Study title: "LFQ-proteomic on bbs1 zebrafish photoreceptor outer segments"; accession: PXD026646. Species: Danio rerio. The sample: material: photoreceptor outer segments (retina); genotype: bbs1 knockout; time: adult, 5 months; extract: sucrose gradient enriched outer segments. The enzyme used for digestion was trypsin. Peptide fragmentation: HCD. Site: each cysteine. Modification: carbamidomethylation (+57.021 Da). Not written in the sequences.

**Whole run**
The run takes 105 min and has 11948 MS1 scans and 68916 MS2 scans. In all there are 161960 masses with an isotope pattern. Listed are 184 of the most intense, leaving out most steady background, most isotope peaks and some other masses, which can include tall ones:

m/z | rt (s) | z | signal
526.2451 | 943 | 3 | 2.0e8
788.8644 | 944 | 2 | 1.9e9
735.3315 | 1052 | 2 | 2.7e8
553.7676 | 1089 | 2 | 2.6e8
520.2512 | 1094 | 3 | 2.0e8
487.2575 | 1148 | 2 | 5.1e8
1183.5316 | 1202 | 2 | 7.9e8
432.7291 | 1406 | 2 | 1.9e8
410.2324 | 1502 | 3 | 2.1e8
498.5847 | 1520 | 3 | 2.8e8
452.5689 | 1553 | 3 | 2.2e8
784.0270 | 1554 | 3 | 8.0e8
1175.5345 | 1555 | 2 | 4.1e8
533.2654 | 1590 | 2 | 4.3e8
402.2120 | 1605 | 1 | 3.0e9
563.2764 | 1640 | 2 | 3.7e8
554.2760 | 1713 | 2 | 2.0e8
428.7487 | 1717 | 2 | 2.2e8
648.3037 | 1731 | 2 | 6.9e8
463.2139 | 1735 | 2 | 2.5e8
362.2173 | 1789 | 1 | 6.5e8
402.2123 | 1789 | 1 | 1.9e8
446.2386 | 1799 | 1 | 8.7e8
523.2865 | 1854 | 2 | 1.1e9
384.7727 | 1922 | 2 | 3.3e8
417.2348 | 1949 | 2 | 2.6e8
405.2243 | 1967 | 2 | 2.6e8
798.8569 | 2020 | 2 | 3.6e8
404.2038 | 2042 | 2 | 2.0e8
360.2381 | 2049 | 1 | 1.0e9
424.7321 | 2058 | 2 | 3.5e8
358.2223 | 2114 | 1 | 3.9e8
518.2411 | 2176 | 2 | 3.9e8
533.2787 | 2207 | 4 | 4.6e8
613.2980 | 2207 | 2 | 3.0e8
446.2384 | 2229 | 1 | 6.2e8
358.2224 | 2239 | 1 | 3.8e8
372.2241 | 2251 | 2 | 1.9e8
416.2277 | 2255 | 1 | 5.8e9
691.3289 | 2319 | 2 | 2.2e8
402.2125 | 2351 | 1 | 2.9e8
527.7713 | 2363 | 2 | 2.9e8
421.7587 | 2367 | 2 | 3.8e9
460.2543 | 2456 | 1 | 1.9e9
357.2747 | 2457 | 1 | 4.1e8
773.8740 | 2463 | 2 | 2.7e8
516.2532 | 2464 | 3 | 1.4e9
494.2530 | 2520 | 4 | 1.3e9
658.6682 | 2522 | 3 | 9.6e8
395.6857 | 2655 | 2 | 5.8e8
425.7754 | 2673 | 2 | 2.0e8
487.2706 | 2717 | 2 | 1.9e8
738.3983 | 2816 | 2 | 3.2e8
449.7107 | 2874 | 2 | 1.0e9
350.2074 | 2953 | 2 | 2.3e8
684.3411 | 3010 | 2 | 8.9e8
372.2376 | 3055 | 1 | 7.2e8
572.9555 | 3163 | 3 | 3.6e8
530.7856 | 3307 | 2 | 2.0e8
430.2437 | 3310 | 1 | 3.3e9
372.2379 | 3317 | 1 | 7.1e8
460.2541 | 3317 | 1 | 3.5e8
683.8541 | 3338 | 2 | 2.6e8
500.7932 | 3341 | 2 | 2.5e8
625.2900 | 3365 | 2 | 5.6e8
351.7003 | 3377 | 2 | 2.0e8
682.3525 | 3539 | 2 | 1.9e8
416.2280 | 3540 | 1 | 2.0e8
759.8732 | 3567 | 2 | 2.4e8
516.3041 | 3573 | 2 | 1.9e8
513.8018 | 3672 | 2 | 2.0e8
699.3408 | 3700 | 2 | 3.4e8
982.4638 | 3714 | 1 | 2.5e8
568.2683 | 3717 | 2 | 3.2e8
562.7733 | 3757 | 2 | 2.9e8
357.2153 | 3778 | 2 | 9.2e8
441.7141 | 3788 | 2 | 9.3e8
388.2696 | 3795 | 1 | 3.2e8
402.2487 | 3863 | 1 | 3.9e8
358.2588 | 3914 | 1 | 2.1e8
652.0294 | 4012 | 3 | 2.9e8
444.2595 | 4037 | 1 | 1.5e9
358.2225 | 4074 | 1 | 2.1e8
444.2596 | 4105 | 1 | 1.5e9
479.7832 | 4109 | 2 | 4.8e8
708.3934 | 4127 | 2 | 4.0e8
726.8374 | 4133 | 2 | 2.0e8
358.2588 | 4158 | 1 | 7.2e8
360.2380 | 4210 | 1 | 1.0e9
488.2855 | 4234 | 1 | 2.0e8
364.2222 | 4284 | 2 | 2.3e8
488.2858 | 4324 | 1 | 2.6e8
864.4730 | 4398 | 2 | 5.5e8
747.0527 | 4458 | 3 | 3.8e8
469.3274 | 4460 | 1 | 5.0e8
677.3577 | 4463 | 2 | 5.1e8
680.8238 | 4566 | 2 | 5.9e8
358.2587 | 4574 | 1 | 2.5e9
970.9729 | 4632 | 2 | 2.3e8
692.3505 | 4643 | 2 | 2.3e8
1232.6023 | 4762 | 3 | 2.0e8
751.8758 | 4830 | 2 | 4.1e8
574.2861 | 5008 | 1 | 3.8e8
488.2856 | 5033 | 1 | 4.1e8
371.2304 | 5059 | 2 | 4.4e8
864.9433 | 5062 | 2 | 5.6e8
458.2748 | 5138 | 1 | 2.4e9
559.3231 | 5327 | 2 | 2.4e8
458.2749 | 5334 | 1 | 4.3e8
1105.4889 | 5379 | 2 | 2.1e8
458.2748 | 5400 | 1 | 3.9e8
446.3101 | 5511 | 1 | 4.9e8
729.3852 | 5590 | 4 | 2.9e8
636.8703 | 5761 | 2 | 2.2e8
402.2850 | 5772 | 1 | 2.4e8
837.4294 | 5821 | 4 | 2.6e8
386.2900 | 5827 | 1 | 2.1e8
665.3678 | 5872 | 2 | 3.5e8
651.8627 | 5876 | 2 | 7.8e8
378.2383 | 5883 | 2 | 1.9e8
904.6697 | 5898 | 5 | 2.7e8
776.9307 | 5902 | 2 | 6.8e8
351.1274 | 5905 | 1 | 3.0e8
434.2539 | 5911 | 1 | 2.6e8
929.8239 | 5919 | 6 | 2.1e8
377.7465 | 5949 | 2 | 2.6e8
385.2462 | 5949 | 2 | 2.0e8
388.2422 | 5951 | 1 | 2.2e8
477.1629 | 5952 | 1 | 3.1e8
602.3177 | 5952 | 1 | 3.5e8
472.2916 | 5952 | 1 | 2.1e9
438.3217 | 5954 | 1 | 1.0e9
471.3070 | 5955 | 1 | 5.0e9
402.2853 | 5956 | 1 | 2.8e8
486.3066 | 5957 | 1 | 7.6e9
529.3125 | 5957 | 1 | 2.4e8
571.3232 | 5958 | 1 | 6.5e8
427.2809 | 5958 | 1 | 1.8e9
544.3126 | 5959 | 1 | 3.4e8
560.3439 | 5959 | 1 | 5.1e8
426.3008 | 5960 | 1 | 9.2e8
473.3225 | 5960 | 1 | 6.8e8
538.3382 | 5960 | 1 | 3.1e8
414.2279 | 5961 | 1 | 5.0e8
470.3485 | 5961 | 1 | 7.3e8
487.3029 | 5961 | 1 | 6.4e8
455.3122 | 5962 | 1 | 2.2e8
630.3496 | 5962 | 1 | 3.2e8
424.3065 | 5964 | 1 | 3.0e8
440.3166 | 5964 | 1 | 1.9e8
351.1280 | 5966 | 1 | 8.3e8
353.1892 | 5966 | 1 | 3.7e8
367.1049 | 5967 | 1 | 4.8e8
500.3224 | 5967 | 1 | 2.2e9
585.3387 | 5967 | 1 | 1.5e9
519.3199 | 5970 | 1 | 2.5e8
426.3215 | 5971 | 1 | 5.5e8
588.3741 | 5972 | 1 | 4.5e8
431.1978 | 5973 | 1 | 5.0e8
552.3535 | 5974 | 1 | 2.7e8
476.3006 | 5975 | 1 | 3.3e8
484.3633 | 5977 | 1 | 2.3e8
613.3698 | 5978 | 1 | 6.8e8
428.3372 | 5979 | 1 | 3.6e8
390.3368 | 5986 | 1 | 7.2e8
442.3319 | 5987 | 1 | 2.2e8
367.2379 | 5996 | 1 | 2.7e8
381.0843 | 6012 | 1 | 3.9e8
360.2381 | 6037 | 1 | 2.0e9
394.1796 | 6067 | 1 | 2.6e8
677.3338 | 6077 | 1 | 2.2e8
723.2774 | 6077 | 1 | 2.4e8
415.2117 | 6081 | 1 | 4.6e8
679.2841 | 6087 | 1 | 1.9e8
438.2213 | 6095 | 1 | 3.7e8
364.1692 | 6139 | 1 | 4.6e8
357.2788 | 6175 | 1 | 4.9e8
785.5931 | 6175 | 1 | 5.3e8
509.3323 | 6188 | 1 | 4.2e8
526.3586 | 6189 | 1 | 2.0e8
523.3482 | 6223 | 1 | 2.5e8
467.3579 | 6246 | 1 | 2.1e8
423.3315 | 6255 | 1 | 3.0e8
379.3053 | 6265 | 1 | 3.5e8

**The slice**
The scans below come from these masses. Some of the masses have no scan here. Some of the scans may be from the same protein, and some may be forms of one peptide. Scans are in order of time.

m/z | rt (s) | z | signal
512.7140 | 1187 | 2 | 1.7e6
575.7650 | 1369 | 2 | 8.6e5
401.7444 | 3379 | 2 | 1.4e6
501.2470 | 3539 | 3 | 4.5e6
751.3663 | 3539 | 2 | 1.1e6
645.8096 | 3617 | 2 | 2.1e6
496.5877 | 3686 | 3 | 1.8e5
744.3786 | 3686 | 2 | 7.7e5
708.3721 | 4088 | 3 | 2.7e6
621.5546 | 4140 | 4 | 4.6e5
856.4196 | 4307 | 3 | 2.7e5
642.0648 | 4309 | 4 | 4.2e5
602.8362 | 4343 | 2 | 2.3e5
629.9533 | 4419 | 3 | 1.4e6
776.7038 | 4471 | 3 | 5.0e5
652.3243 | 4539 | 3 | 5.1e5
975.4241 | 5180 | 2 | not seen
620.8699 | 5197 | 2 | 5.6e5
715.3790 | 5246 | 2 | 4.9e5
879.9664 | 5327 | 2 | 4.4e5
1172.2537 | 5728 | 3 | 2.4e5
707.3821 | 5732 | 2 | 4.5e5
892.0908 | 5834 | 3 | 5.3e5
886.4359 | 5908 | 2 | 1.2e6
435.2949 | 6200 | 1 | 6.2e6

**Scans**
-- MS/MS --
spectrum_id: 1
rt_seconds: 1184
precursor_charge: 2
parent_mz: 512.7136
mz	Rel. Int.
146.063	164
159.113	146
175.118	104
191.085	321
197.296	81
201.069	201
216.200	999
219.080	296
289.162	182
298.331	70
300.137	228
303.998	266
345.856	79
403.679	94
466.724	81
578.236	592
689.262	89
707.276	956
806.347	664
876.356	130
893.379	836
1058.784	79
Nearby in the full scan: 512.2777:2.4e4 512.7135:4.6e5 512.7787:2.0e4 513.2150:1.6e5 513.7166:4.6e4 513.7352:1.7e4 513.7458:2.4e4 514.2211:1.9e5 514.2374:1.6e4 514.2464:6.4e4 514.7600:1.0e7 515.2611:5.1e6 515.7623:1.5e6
Proposed peptides:
1. MSVECENR (0.99)
Source protein: Synaptophysin b (sypb, B0S6H6)
Peak annotations: 707.276: y5, 893.379: y7, 806.347: y6, 578.236: y4, 191.085: a2, 219.080: b2, 300.137: b3-H2O, 201.069: b2-H2O, 289.162: y2, 876.356: y7-NH3, 175.118: y1, 403.679: y6++, 689.262: y5-H2O

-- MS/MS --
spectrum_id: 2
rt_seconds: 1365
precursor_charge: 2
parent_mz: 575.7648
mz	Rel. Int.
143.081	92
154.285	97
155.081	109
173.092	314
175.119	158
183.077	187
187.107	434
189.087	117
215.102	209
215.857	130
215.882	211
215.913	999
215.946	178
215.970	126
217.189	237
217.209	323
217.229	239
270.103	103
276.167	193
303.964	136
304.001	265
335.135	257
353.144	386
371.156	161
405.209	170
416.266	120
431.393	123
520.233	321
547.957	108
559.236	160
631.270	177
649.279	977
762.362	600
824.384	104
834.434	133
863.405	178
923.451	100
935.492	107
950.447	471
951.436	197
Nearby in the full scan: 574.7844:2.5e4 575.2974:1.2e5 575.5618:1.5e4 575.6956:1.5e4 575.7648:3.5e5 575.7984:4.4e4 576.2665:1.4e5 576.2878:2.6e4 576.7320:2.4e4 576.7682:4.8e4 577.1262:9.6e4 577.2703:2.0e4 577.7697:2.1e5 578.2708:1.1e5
Proposed peptides:
1. EASTLEDETR (0.99)
Source protein: Transporter (slc6a17, X1WEE1)
Peak annotations: 649.279: y5, 762.362: y6, 950.447: y8, 520.233: y4, 173.092: a2, 276.167: y2, 183.077: b2-H2O, 863.405: y7, 631.270: y5-H2O, 405.209: y3, 371.156: b4-H2O, 175.119: y1, 189.087: int ST, 270.103: b3-H2O

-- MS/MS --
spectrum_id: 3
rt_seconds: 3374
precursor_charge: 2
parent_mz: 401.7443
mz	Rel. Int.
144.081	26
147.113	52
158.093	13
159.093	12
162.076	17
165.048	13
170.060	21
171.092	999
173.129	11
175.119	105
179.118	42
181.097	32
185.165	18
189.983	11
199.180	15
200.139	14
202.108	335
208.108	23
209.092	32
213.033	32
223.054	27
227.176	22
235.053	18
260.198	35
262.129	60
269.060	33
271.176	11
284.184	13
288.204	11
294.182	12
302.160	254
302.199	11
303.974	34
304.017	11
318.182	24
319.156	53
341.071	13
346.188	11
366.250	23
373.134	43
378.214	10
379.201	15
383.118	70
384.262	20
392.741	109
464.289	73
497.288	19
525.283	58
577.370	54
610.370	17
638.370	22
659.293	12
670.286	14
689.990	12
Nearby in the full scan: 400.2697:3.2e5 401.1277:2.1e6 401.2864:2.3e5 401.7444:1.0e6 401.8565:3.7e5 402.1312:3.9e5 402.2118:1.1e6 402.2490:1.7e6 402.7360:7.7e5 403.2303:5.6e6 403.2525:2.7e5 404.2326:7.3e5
Proposed peptides:
1. QPLGFIK (0.85)
2. none of these (0.15)
Source protein: Synaptophysin b (sypb, B0S6H6)
Peak annotations: 392.741: precursor-H2O++, 464.289: y4, 525.283: b5-H2O, 577.370: y5, 147.113: y1, 260.198: y2, 209.092: b2-NH3, 208.108: b2-H2O, 638.370: b6-H2O, 379.201: b4-NH3, 378.214: b4-H2O

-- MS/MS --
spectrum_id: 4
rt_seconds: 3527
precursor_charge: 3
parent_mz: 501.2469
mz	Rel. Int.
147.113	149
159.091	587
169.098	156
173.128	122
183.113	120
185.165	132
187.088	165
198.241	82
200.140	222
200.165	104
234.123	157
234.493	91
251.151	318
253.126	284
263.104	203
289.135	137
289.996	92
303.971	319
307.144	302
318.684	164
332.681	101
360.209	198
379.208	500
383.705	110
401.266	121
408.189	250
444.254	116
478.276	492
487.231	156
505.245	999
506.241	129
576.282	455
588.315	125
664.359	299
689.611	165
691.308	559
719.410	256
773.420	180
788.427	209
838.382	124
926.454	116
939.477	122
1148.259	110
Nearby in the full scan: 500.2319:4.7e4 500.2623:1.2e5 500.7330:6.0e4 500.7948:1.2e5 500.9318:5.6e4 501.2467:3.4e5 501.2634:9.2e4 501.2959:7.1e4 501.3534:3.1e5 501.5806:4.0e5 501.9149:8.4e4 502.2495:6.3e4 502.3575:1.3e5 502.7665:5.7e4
Proposed peptides:
1. LHQVWFDAPTCK (0.99)
Source protein: Synaptophysin b (sypb, B0S6H6)
Peak annotations: 505.245: y4, 159.091: immonium W, 691.308: y6, 379.208: b3, 478.276: b4, 576.282: y5, 251.151: b2, 307.144: y2, 664.359: b5, 253.126: y4++, 408.189: y3, 263.104: int FD, 487.231: y4-H2O, 169.098: int AP, 147.113: y1, 289.135: y2-H2O, 838.382: y7, 926.454: b7, 332.681: b5++

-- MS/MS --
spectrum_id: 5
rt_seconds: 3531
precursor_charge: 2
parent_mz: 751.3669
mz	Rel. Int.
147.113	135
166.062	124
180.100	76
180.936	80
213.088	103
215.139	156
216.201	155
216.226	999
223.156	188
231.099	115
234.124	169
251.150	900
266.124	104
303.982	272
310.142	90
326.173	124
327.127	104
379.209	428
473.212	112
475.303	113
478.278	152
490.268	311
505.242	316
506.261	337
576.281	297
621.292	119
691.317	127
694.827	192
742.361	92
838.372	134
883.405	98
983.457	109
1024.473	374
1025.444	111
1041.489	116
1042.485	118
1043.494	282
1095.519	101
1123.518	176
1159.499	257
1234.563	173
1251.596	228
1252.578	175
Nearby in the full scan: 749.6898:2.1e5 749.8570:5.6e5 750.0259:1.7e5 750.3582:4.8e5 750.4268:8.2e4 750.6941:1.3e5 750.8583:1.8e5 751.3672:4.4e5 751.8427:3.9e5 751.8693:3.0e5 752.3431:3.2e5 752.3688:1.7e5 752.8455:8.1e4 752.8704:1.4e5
The same neutral mass as scan 4, at another charge and at about the same time. Shared peaks include that scan's b2, b3, b4, y1, y4, y5, y6 and y7.
Proposed peptides:
1. LHQVWFDAPTCK (0.99)
Source protein: Synaptophysin b (sypb, B0S6H6)
Peak annotations: 251.150: b2, 379.209: b3, 1024.473: y8, 505.242: y4, 576.281: y5, 1251.596: y10, 694.827: y11++, 223.156: a2, 1123.518: y9, 1234.563: y10-NH3, 478.278: b4, 147.113: y1, 838.372: y7, 691.317: y6, 266.124: int HQ, 742.361: precursor-H2O++

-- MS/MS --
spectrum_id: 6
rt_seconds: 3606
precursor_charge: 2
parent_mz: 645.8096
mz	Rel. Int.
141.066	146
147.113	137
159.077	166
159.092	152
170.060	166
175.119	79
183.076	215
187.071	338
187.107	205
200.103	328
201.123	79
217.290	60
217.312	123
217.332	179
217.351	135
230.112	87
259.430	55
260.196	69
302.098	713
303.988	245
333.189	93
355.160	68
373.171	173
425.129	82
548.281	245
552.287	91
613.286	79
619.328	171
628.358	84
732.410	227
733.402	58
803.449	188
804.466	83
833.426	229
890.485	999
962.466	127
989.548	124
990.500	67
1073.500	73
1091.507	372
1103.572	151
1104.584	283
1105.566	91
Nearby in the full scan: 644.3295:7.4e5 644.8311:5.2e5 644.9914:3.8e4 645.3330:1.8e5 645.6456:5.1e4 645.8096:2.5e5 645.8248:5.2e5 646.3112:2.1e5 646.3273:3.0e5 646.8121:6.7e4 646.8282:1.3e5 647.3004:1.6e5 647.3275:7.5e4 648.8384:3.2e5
Proposed peptides:
1. AQEEWVSGAWK (0.99)
Source protein: Secretory carrier-associated membrane protein (scamp5b, F1R1Z1)
Peak annotations: 1091.507: y9, 200.103: b2, 548.281: y5, 833.426: y7, 183.076: b2-NH3, 159.092: immonium W, 147.113: y1, 962.466: y8, 333.189: y2, 1073.500: y9-H2O
Looks chimeric with: GEDVSALETELK [z=2] - 187.071: b2, 260.196: y2, 302.098: b3, 619.328: y5, 732.410: y6, 803.449: y7, 890.485: y8, 989.548: y9

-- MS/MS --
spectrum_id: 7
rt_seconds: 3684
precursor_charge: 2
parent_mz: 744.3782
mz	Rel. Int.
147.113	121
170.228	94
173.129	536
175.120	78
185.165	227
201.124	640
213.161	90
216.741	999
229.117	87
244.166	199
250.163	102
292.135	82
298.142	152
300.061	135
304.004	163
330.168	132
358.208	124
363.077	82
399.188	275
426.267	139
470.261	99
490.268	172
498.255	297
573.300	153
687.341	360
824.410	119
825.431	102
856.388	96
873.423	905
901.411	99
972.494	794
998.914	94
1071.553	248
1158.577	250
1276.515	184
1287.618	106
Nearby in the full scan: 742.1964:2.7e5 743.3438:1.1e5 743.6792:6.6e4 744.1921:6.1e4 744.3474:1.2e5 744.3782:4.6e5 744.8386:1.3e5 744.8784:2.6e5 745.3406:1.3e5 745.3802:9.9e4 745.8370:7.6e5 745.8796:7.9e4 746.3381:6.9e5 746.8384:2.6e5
Proposed peptides:
1. SLESVVWNSQNPK (0.99)
Source protein: Ephrin-B1 (efnb1, Q90Z33)
Peak annotations: 873.423: y7, 972.494: y8, 201.124: b2, 173.129: a2, 687.341: y6, 498.255: b5-H2O, 399.188: b4-H2O, 1158.577: y10, 1071.553: y9, 244.166: y2, 573.300: y5, 330.168: b3, 358.208: y3, 147.113: y1, 1287.618: y11, 856.388: y7-NH3

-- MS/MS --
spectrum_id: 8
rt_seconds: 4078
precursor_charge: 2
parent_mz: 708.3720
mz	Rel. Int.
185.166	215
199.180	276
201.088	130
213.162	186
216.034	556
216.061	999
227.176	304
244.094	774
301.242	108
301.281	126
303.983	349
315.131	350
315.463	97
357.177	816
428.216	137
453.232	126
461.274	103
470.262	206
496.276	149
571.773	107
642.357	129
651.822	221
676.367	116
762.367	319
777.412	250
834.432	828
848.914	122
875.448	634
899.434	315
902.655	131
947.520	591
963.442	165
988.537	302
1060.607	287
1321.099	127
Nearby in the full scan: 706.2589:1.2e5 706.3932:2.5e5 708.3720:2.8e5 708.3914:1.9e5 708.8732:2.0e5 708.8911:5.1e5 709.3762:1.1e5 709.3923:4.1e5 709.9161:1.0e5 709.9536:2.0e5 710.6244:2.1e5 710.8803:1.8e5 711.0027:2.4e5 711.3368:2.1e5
Proposed peptides:
1. AENLLLDADSNIK (0.99)
Source protein: MAP/microtubule affinity-regulating kinase 3 (mark4b, A0A8M2B3S3)
Peak annotations: 875.448: y8, 315.131: b3, 762.367: y7, 988.537: y9, 428.216: b4, 201.088: b2, 461.274: y4

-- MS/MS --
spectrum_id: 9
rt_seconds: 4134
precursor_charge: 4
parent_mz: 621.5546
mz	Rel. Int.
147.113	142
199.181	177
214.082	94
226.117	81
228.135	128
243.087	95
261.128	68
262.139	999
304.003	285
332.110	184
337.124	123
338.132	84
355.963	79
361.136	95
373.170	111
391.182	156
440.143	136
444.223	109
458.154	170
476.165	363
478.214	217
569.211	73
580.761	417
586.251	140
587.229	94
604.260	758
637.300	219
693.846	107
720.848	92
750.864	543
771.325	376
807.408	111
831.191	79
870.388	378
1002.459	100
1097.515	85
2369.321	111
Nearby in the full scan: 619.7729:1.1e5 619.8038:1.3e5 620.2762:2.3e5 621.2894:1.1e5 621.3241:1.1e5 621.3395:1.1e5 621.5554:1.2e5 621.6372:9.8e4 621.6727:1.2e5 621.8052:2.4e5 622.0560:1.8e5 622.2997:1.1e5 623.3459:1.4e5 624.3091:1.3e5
Proposed peptides:
1. RATDPDDVINLIPACEREENR (0.90)
Source protein: Synaptophysin b (sypb, B0S6H6)
Peak annotations: 262.139: b5-H2O++, 750.864: y12++, 580.761: y9++, 870.388: b8, 771.325: b7, 637.300: y10++, 228.135: int IN, 807.408: y13++, 444.223: b4, 693.846: y11++, 1097.515: b10

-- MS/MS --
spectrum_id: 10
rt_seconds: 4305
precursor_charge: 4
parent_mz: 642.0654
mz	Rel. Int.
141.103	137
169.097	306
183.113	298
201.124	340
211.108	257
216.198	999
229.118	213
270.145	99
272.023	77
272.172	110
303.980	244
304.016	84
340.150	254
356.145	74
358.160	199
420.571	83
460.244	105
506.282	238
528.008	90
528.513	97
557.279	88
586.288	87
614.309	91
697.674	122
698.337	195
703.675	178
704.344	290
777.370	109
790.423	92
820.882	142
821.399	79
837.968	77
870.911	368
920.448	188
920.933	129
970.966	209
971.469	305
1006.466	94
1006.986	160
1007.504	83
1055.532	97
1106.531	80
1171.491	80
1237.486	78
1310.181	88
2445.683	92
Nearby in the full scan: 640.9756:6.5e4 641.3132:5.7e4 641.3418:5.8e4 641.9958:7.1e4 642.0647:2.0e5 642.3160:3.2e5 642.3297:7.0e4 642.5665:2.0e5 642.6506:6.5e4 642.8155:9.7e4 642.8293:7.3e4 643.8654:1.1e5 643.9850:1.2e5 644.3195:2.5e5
Proposed peptides:
1. EVEVPATVTSFSFHEDGVQPHPR (0.99)
Source protein: Adducin 2 (beta) (add2, F1QTE3)
Peak annotations: 870.911: y15++, 201.124: a2, 971.469: y17++ 13C, 211.108: b2-H2O, 340.150: b3-H2O, 506.282: y4, 229.118: b2, 970.966: y17++, 358.160: b3, 920.448: y16++, 703.675: y19+++, 272.172: y2, 270.145: int PAT, 790.423: y7, 586.288: y10++

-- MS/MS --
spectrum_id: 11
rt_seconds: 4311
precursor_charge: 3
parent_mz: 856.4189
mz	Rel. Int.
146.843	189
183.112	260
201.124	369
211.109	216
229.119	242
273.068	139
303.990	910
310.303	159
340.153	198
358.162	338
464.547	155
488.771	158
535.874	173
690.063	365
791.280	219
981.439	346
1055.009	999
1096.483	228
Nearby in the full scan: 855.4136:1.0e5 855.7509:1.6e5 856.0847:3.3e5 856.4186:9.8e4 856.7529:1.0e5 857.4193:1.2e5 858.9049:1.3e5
Proposed peptides:
1. EVEVPATVTSFSFHEDGVQPHPR via the M+2 peak (0.60)
2. none of these (0.40)
Source protein: Adducin 2 (beta) (add2, F1QTE3), if the peptide is right
Peak annotations: 1055.009: y19++, 201.124: a2, 358.162: b3, 229.119: b2, 211.109: b2-H2O, 340.153: b3-H2O

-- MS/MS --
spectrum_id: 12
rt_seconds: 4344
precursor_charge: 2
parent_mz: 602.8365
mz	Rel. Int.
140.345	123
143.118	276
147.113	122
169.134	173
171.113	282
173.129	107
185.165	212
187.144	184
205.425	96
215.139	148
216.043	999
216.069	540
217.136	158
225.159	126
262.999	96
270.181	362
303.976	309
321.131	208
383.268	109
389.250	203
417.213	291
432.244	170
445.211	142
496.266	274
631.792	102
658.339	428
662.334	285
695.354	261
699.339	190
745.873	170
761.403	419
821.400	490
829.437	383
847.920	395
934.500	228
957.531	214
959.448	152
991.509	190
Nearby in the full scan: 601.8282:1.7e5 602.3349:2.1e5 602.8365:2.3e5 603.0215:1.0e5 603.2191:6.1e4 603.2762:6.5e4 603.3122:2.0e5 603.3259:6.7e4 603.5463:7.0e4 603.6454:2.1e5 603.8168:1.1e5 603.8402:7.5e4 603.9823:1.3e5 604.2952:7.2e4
Proposed peptides:
1. GLVIYPEIGDK via the M+1 peak (0.99)
Source protein: Ephrin-B1 (efnb1, Q90Z33)
Peak annotations: 821.400: y7, 658.339: y6, 270.181: b3, 171.113: b2, 143.118: a2, 934.500: y8, 432.244: y4, 147.113: y1, 383.268: b4

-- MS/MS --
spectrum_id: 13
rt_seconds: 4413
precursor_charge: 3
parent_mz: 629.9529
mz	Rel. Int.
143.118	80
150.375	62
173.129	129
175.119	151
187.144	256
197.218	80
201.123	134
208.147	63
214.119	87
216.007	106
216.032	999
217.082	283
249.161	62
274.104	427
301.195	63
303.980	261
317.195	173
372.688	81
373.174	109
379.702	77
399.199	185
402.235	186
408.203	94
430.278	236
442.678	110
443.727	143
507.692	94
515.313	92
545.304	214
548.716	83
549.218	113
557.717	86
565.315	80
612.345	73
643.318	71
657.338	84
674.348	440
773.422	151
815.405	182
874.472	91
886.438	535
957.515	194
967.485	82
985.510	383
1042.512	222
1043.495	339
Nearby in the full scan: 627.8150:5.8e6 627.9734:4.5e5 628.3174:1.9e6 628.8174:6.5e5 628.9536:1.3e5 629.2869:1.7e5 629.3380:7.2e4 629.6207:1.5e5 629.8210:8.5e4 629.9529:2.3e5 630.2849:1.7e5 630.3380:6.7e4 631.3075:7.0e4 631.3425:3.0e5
Proposed peptides: unknown

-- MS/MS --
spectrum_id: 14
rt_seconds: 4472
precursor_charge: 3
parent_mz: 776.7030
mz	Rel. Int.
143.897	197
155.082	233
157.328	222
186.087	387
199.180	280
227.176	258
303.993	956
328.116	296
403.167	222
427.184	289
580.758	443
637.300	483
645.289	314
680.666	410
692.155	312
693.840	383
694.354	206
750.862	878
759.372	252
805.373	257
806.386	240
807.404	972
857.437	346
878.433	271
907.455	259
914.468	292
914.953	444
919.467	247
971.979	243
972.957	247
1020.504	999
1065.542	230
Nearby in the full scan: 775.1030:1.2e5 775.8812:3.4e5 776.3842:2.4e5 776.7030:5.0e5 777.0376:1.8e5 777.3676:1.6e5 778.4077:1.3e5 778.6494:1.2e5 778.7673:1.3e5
Proposed peptides:
1. ATDPDDVINLIPACEREENR via the M+1 peak (0.90)
Source protein: Synaptophysin b (sypb, B0S6H6)
Peak annotations: 1020.504: y17++, 807.404: y13++, 750.862: y12++, 637.300: y10++, 580.758: y9++, 680.666: y17+++, 693.840: y11++, 427.184: int PDDV, 199.180: int LI-CO, 227.176: int LI, 155.082: b2-H2O

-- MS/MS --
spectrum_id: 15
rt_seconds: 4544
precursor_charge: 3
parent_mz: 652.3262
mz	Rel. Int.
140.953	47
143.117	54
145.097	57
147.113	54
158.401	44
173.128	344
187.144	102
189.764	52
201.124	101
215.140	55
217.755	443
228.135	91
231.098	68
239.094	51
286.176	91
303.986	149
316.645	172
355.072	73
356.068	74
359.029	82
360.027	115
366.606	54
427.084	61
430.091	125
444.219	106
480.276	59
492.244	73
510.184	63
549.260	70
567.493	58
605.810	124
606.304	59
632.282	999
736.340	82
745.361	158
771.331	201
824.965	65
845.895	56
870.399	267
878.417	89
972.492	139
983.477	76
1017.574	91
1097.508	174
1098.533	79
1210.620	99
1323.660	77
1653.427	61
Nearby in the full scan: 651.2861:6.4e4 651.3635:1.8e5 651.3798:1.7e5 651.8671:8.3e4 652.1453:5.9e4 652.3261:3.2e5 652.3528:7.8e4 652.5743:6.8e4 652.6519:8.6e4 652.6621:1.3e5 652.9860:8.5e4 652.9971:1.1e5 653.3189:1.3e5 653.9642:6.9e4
Compared with scan 9, this peptide measures about 528.23 Da lighter. The peaks in common include that scan's b4, b7, b8 and b10. Shifted by that mass, divided by the ion's charge: scan 9's y9++ to 316.645 (y5++ here).
Proposed peptides:
1. RATDPDDVINLIPACER (0.90)
Source protein: Synaptophysin b (sypb, B0S6H6)
Peak annotations: 632.282: y5, 870.399: b8, 771.331: b7, 1097.508: b10, 316.645: y5++, 745.361: y6, 972.492: y8, 605.810: b11++, 444.219: b4, 1210.620: b11, 228.135: int IN, 983.477: b9, 492.244: b9++, 549.260: b10++

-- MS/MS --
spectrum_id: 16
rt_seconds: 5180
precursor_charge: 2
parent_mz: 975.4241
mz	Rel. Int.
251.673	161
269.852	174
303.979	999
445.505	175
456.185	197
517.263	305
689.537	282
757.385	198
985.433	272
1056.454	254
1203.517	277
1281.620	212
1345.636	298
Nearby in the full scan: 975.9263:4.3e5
Proposed peptides:
1. ETGWMAAFAGTYM[+15.9949]PSGEK (0.90)
Source protein: Synaptophysin b (sypb, B0S6H6)
Peak annotations: 517.263: y5, 1345.636: y13, 1203.517: y11, 985.433: y9, 1056.454: y10, 1281.620: y13-CH4SO, 456.185: b4-H2O

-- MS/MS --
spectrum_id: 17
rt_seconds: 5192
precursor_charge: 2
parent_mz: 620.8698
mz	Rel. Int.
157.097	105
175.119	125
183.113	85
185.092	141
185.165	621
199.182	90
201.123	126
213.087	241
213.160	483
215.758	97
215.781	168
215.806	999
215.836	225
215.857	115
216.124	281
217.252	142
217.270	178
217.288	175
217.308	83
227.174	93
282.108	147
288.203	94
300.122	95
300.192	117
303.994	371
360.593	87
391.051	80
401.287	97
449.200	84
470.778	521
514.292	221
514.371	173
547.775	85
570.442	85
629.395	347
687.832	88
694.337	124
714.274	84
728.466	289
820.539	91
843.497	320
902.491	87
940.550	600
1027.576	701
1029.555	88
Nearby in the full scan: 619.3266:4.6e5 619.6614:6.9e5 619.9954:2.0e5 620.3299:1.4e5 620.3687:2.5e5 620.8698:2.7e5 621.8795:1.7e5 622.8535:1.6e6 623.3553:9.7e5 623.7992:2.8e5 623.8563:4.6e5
Proposed peptides:
1. VLSPDVDIILR via the M+1 peak (0.99)
Source protein: Palmitoyl-protein thioesterase ABHD10, mitochondrial (abhd10b, E7F9Y7)
Peak annotations: 1027.576: y9, 185.165: a2, 940.550: y8, 470.778: y8++, 213.160: b2, 629.395: y5, 843.497: y7, 728.466: y6, 213.087: int PD, 514.292: y9++, 514.371: y4, 185.092: int SP, 201.123: int LS, 175.119: y1, 300.192: b3, 157.097: int SP-CO, 401.287: y3, 288.203: y2, 227.174: int II, 199.182: int II-CO, 183.113: int LS-H2O

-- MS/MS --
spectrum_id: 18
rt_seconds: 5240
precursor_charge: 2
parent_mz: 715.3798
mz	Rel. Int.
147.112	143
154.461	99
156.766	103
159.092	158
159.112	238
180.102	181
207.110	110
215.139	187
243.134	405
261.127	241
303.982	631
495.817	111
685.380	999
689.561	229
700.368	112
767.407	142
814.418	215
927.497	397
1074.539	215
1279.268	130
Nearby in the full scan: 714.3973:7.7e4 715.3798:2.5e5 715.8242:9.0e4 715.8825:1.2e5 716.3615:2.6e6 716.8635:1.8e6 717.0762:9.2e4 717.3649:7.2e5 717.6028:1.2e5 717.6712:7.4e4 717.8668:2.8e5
Proposed peptides:
1. LEIM[+15.9949]LEPQVWR (0.99)
Source protein: Transporter (slc6a17, X1WEE1)
Peak annotations: 685.380: y5, 243.134: b2, 927.497: y7, 261.127: int IM[+15.9949], 1074.539: y8, 814.418: y6, 215.139: a2, 159.092: immonium W

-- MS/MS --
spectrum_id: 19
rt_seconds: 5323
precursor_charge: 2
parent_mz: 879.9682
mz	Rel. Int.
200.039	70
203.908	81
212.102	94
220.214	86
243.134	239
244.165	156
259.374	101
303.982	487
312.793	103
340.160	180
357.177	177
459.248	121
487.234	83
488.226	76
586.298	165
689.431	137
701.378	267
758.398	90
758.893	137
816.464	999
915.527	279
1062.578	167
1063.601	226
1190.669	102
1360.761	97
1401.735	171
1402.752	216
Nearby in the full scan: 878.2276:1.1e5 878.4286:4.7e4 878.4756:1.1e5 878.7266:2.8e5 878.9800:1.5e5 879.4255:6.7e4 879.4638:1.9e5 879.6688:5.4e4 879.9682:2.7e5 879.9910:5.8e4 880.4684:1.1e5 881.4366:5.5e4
Proposed peptides:
1. IENPNQFVPLFTNPK via the M+1 peak (0.99)
Source protein: Adducin 2 (beta) (add2, F1QTE3)
Peak annotations: 816.464: y7, 915.527: y8, 701.378: y12++, 243.134: b2, 340.160: int PNQ, 357.177: b3, 1401.735: y12, 586.298: int PNQFV, 244.165: y2, 758.893: y13++ 13C, 459.248: y4, 1190.669: y10, 212.102: int NP, 758.398: y13++

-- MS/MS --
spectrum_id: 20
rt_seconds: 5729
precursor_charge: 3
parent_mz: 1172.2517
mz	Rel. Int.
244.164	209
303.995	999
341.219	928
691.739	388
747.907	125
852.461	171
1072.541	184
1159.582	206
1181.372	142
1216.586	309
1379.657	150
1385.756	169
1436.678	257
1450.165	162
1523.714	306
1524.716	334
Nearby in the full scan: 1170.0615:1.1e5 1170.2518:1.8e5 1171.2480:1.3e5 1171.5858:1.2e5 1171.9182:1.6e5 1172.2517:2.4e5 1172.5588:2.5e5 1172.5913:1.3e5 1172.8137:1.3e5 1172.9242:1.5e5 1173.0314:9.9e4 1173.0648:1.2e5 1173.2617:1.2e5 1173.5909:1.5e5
Proposed peptides:
1. AYLGPGSTSPVELITNSTSISGYGSGYQTNPAPPK via the M+3 peak (0.90)
Source protein: Transporter (slc6a17, X1WEE1)
Peak annotations: 341.219: y3, 1524.716: y15 13C, 1216.586: y12, 1523.714: y15, 1436.678: y14, 244.164: y2, 1159.582: b12, 1072.541: y10, 852.461: y8, 1385.756: b14, 1379.657: y13

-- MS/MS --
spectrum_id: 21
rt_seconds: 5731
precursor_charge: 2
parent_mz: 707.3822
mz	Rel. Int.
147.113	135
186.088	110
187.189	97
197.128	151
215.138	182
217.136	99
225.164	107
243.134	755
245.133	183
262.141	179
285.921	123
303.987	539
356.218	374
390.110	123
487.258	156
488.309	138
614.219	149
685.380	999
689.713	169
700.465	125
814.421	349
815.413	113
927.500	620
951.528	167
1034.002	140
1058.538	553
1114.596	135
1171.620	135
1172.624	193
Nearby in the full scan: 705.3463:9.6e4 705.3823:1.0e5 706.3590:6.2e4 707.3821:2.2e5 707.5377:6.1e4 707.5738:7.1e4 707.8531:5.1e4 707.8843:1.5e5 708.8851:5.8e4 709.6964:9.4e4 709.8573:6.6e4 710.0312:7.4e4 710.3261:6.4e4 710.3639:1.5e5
Against scan 18, the neutral mass is about 16.00 Da lighter. The peaks in common include scan 18's b2, y5, y6 and y7. Moved by the same mass: that scan's y8 to 1058.538.
Proposed peptides:
1. LEIMLEPQVWR (0.99)
Source protein: Transporter (slc6a17, X1WEE1)
Peak annotations: 685.380: y5, 243.134: b2, 927.500: y7, 1058.538: y8, 356.218: b3, 814.421: y6, 1172.624: y9 13C, 245.133: int IM, 215.138: a2, 487.258: b4, 1171.620: y9, 217.136: int IM-CO

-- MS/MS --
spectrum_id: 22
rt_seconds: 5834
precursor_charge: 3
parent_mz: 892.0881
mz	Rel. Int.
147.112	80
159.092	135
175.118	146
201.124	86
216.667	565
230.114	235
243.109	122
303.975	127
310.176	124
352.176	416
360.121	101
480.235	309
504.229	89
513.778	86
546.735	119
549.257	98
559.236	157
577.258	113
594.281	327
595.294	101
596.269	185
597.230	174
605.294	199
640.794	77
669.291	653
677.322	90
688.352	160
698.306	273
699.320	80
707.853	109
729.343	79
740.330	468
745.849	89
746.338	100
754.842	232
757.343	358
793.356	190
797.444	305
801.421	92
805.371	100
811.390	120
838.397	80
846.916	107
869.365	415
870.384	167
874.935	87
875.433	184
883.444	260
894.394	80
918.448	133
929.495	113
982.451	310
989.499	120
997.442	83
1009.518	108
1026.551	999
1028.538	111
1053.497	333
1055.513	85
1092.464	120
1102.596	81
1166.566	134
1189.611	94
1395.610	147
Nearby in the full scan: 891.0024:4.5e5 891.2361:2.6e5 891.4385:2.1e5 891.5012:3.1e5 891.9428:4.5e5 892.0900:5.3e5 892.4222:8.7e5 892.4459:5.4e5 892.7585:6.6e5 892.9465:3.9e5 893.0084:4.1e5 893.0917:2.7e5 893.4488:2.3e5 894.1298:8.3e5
Proposed peptides:
1. EHSNEPVTESVADLLALEAPM[+15.9949]DYK (0.99)
Source protein: Transporter (slc6a17, X1WEE1)
Peak annotations: 669.291: y5, 740.330: y6, 869.365: y7, 1053.497: y9, 982.451: y8, 698.306: b13++, 754.842: b14++, 605.294: y5-CH4SO, 793.356: b7, 596.269: b11-H2O++, 597.230: b5, 1395.610: b13, 1166.566: y10, 310.176: y2, 811.390: b15++, 1092.464: b10-H2O, 989.499: y9-CH4SO, 546.735: b10-H2O++, 846.916: b16++, 360.121: int PM[+15.9949]D, 746.338: b14-NH3++, 805.371: y7-CH4SO, 745.849: b14-H2O++, 894.394: b8, 147.112: y1, 838.397: b16-NH3++, 640.794: b12++

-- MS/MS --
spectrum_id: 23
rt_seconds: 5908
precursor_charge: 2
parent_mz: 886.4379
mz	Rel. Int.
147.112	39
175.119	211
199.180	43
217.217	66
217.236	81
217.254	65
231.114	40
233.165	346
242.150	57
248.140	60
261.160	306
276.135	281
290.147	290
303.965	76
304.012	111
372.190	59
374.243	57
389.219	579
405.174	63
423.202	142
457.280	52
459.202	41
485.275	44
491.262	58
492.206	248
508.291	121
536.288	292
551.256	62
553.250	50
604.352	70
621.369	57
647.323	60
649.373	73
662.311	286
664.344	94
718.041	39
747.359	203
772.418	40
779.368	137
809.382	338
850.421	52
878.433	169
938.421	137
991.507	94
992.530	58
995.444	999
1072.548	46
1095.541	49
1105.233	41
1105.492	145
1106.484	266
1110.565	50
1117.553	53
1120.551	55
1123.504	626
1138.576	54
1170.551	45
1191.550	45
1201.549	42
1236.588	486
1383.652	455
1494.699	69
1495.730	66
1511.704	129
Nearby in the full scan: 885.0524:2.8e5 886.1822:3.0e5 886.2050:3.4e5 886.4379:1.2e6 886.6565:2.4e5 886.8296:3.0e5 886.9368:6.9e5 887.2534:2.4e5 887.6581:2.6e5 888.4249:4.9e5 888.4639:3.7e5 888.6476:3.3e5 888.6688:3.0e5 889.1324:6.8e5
Proposed peptides:
1. IFQFLQGEFGLSDDR (0.99)
Source protein: D-dopachrome decarboxylase (ddt, Q6IQL4)
Peak annotations: 995.444: y9, 1123.504: y10, 389.219: b3, 1236.588: y11, 1383.652: y12, 233.165: a2, 809.382: y7, 261.160: b2, 536.288: b4, 290.147: y2, 662.311: y6, 276.135: int FQ, 1106.484: y10-NH3, 492.206: y4, 175.119: y1, 747.359: y13-H2O++, 1105.492: y10-H2O, 423.202: int FQF, 938.421: y8, 1511.704: y13, 508.291: a4, 649.373: b5, 1494.699: y13-NH3, 405.174: y3, 248.140: int FQ-CO, 372.190: b3-NH3, 242.150: int LQ, 1110.565: b9, 553.250: y10-H2O++

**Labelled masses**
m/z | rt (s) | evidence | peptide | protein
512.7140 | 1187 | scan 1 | MSVECENR | sypb
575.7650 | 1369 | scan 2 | EASTLEDETR | slc6a17
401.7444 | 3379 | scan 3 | QPLGFIK | sypb
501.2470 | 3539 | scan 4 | LHQVWFDAPTCK | sypb
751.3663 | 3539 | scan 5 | LHQVWFDAPTCK | sypb
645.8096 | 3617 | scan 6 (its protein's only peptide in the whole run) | AQEEWVSGAWK | scamp5b (rests on one peptide)
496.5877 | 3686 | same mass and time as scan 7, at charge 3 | SLESVVWNSQNPK | efnb1
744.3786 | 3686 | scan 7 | SLESVVWNSQNPK | efnb1
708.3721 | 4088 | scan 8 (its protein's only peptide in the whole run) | AENLLLDADSNIK | mark4b (rests on one peptide)
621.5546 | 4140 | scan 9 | RATDPDDVINLIPACEREENR | sypb
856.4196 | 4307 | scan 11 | EVEVPATVTSFSFHEDGVQPHPR via the M+2 peak (uncertain) | add2, if the peptide is right
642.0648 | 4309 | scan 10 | EVEVPATVTSFSFHEDGVQPHPR | add2
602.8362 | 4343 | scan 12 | GLVIYPEIGDK via the M+1 peak | efnb1
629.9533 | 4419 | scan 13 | unknown | -
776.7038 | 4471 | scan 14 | ATDPDDVINLIPACEREENR via the M+1 peak | sypb
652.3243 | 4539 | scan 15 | RATDPDDVINLIPACER | sypb
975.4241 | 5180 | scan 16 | ETGWMAAFAGTYM[+15.9949]PSGEK | sypb
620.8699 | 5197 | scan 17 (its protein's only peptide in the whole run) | VLSPDVDIILR via the M+1 peak | abhd10b (rests on one peptide)
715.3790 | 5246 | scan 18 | LEIM[+15.9949]LEPQVWR | slc6a17
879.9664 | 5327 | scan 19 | IENPNQFVPLFTNPK via the M+1 peak | add2
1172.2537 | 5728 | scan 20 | AYLGPGSTSPVELITNSTSISGYGSGYQTNPAPPK via the M+3 peak | slc6a17
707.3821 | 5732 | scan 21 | LEIMLEPQVWR | slc6a17
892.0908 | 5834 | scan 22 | EHSNEPVTESVADLLALEAPM[+15.9949]DYK | slc6a17
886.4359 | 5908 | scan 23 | IFQFLQGEFGLSDDR | ddt
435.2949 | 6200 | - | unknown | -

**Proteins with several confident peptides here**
- Scans 1, 3, 4, 5, 9, 14, 15 and 16: 7 peptides of Synaptophysin b (sypb, B0S6H6). These scans cover residues 18-24, 47-54, 71-82, 164-184 and 220-237 of its 297 residues.
- Scans 2, 18, 20, 21 and 22: 4 peptides of Transporter (slc6a17, X1WEE1). These scans cover residues 11-34, 292-302, 665-674 and 693-727 of its 730 residues.
- Scans 7 and 12: 2 peptides of Ephrin-B1 (efnb1, Q90Z33). These scans cover residues 28-40 and 46-56 of its 341 residues.
- Scans 10 and 19: 2 peptides of Adducin 2 (beta) (add2, F1QTE3). These scans cover residues 388-410 and 463-477 of its 669 residues. Scan 11 may belong here too.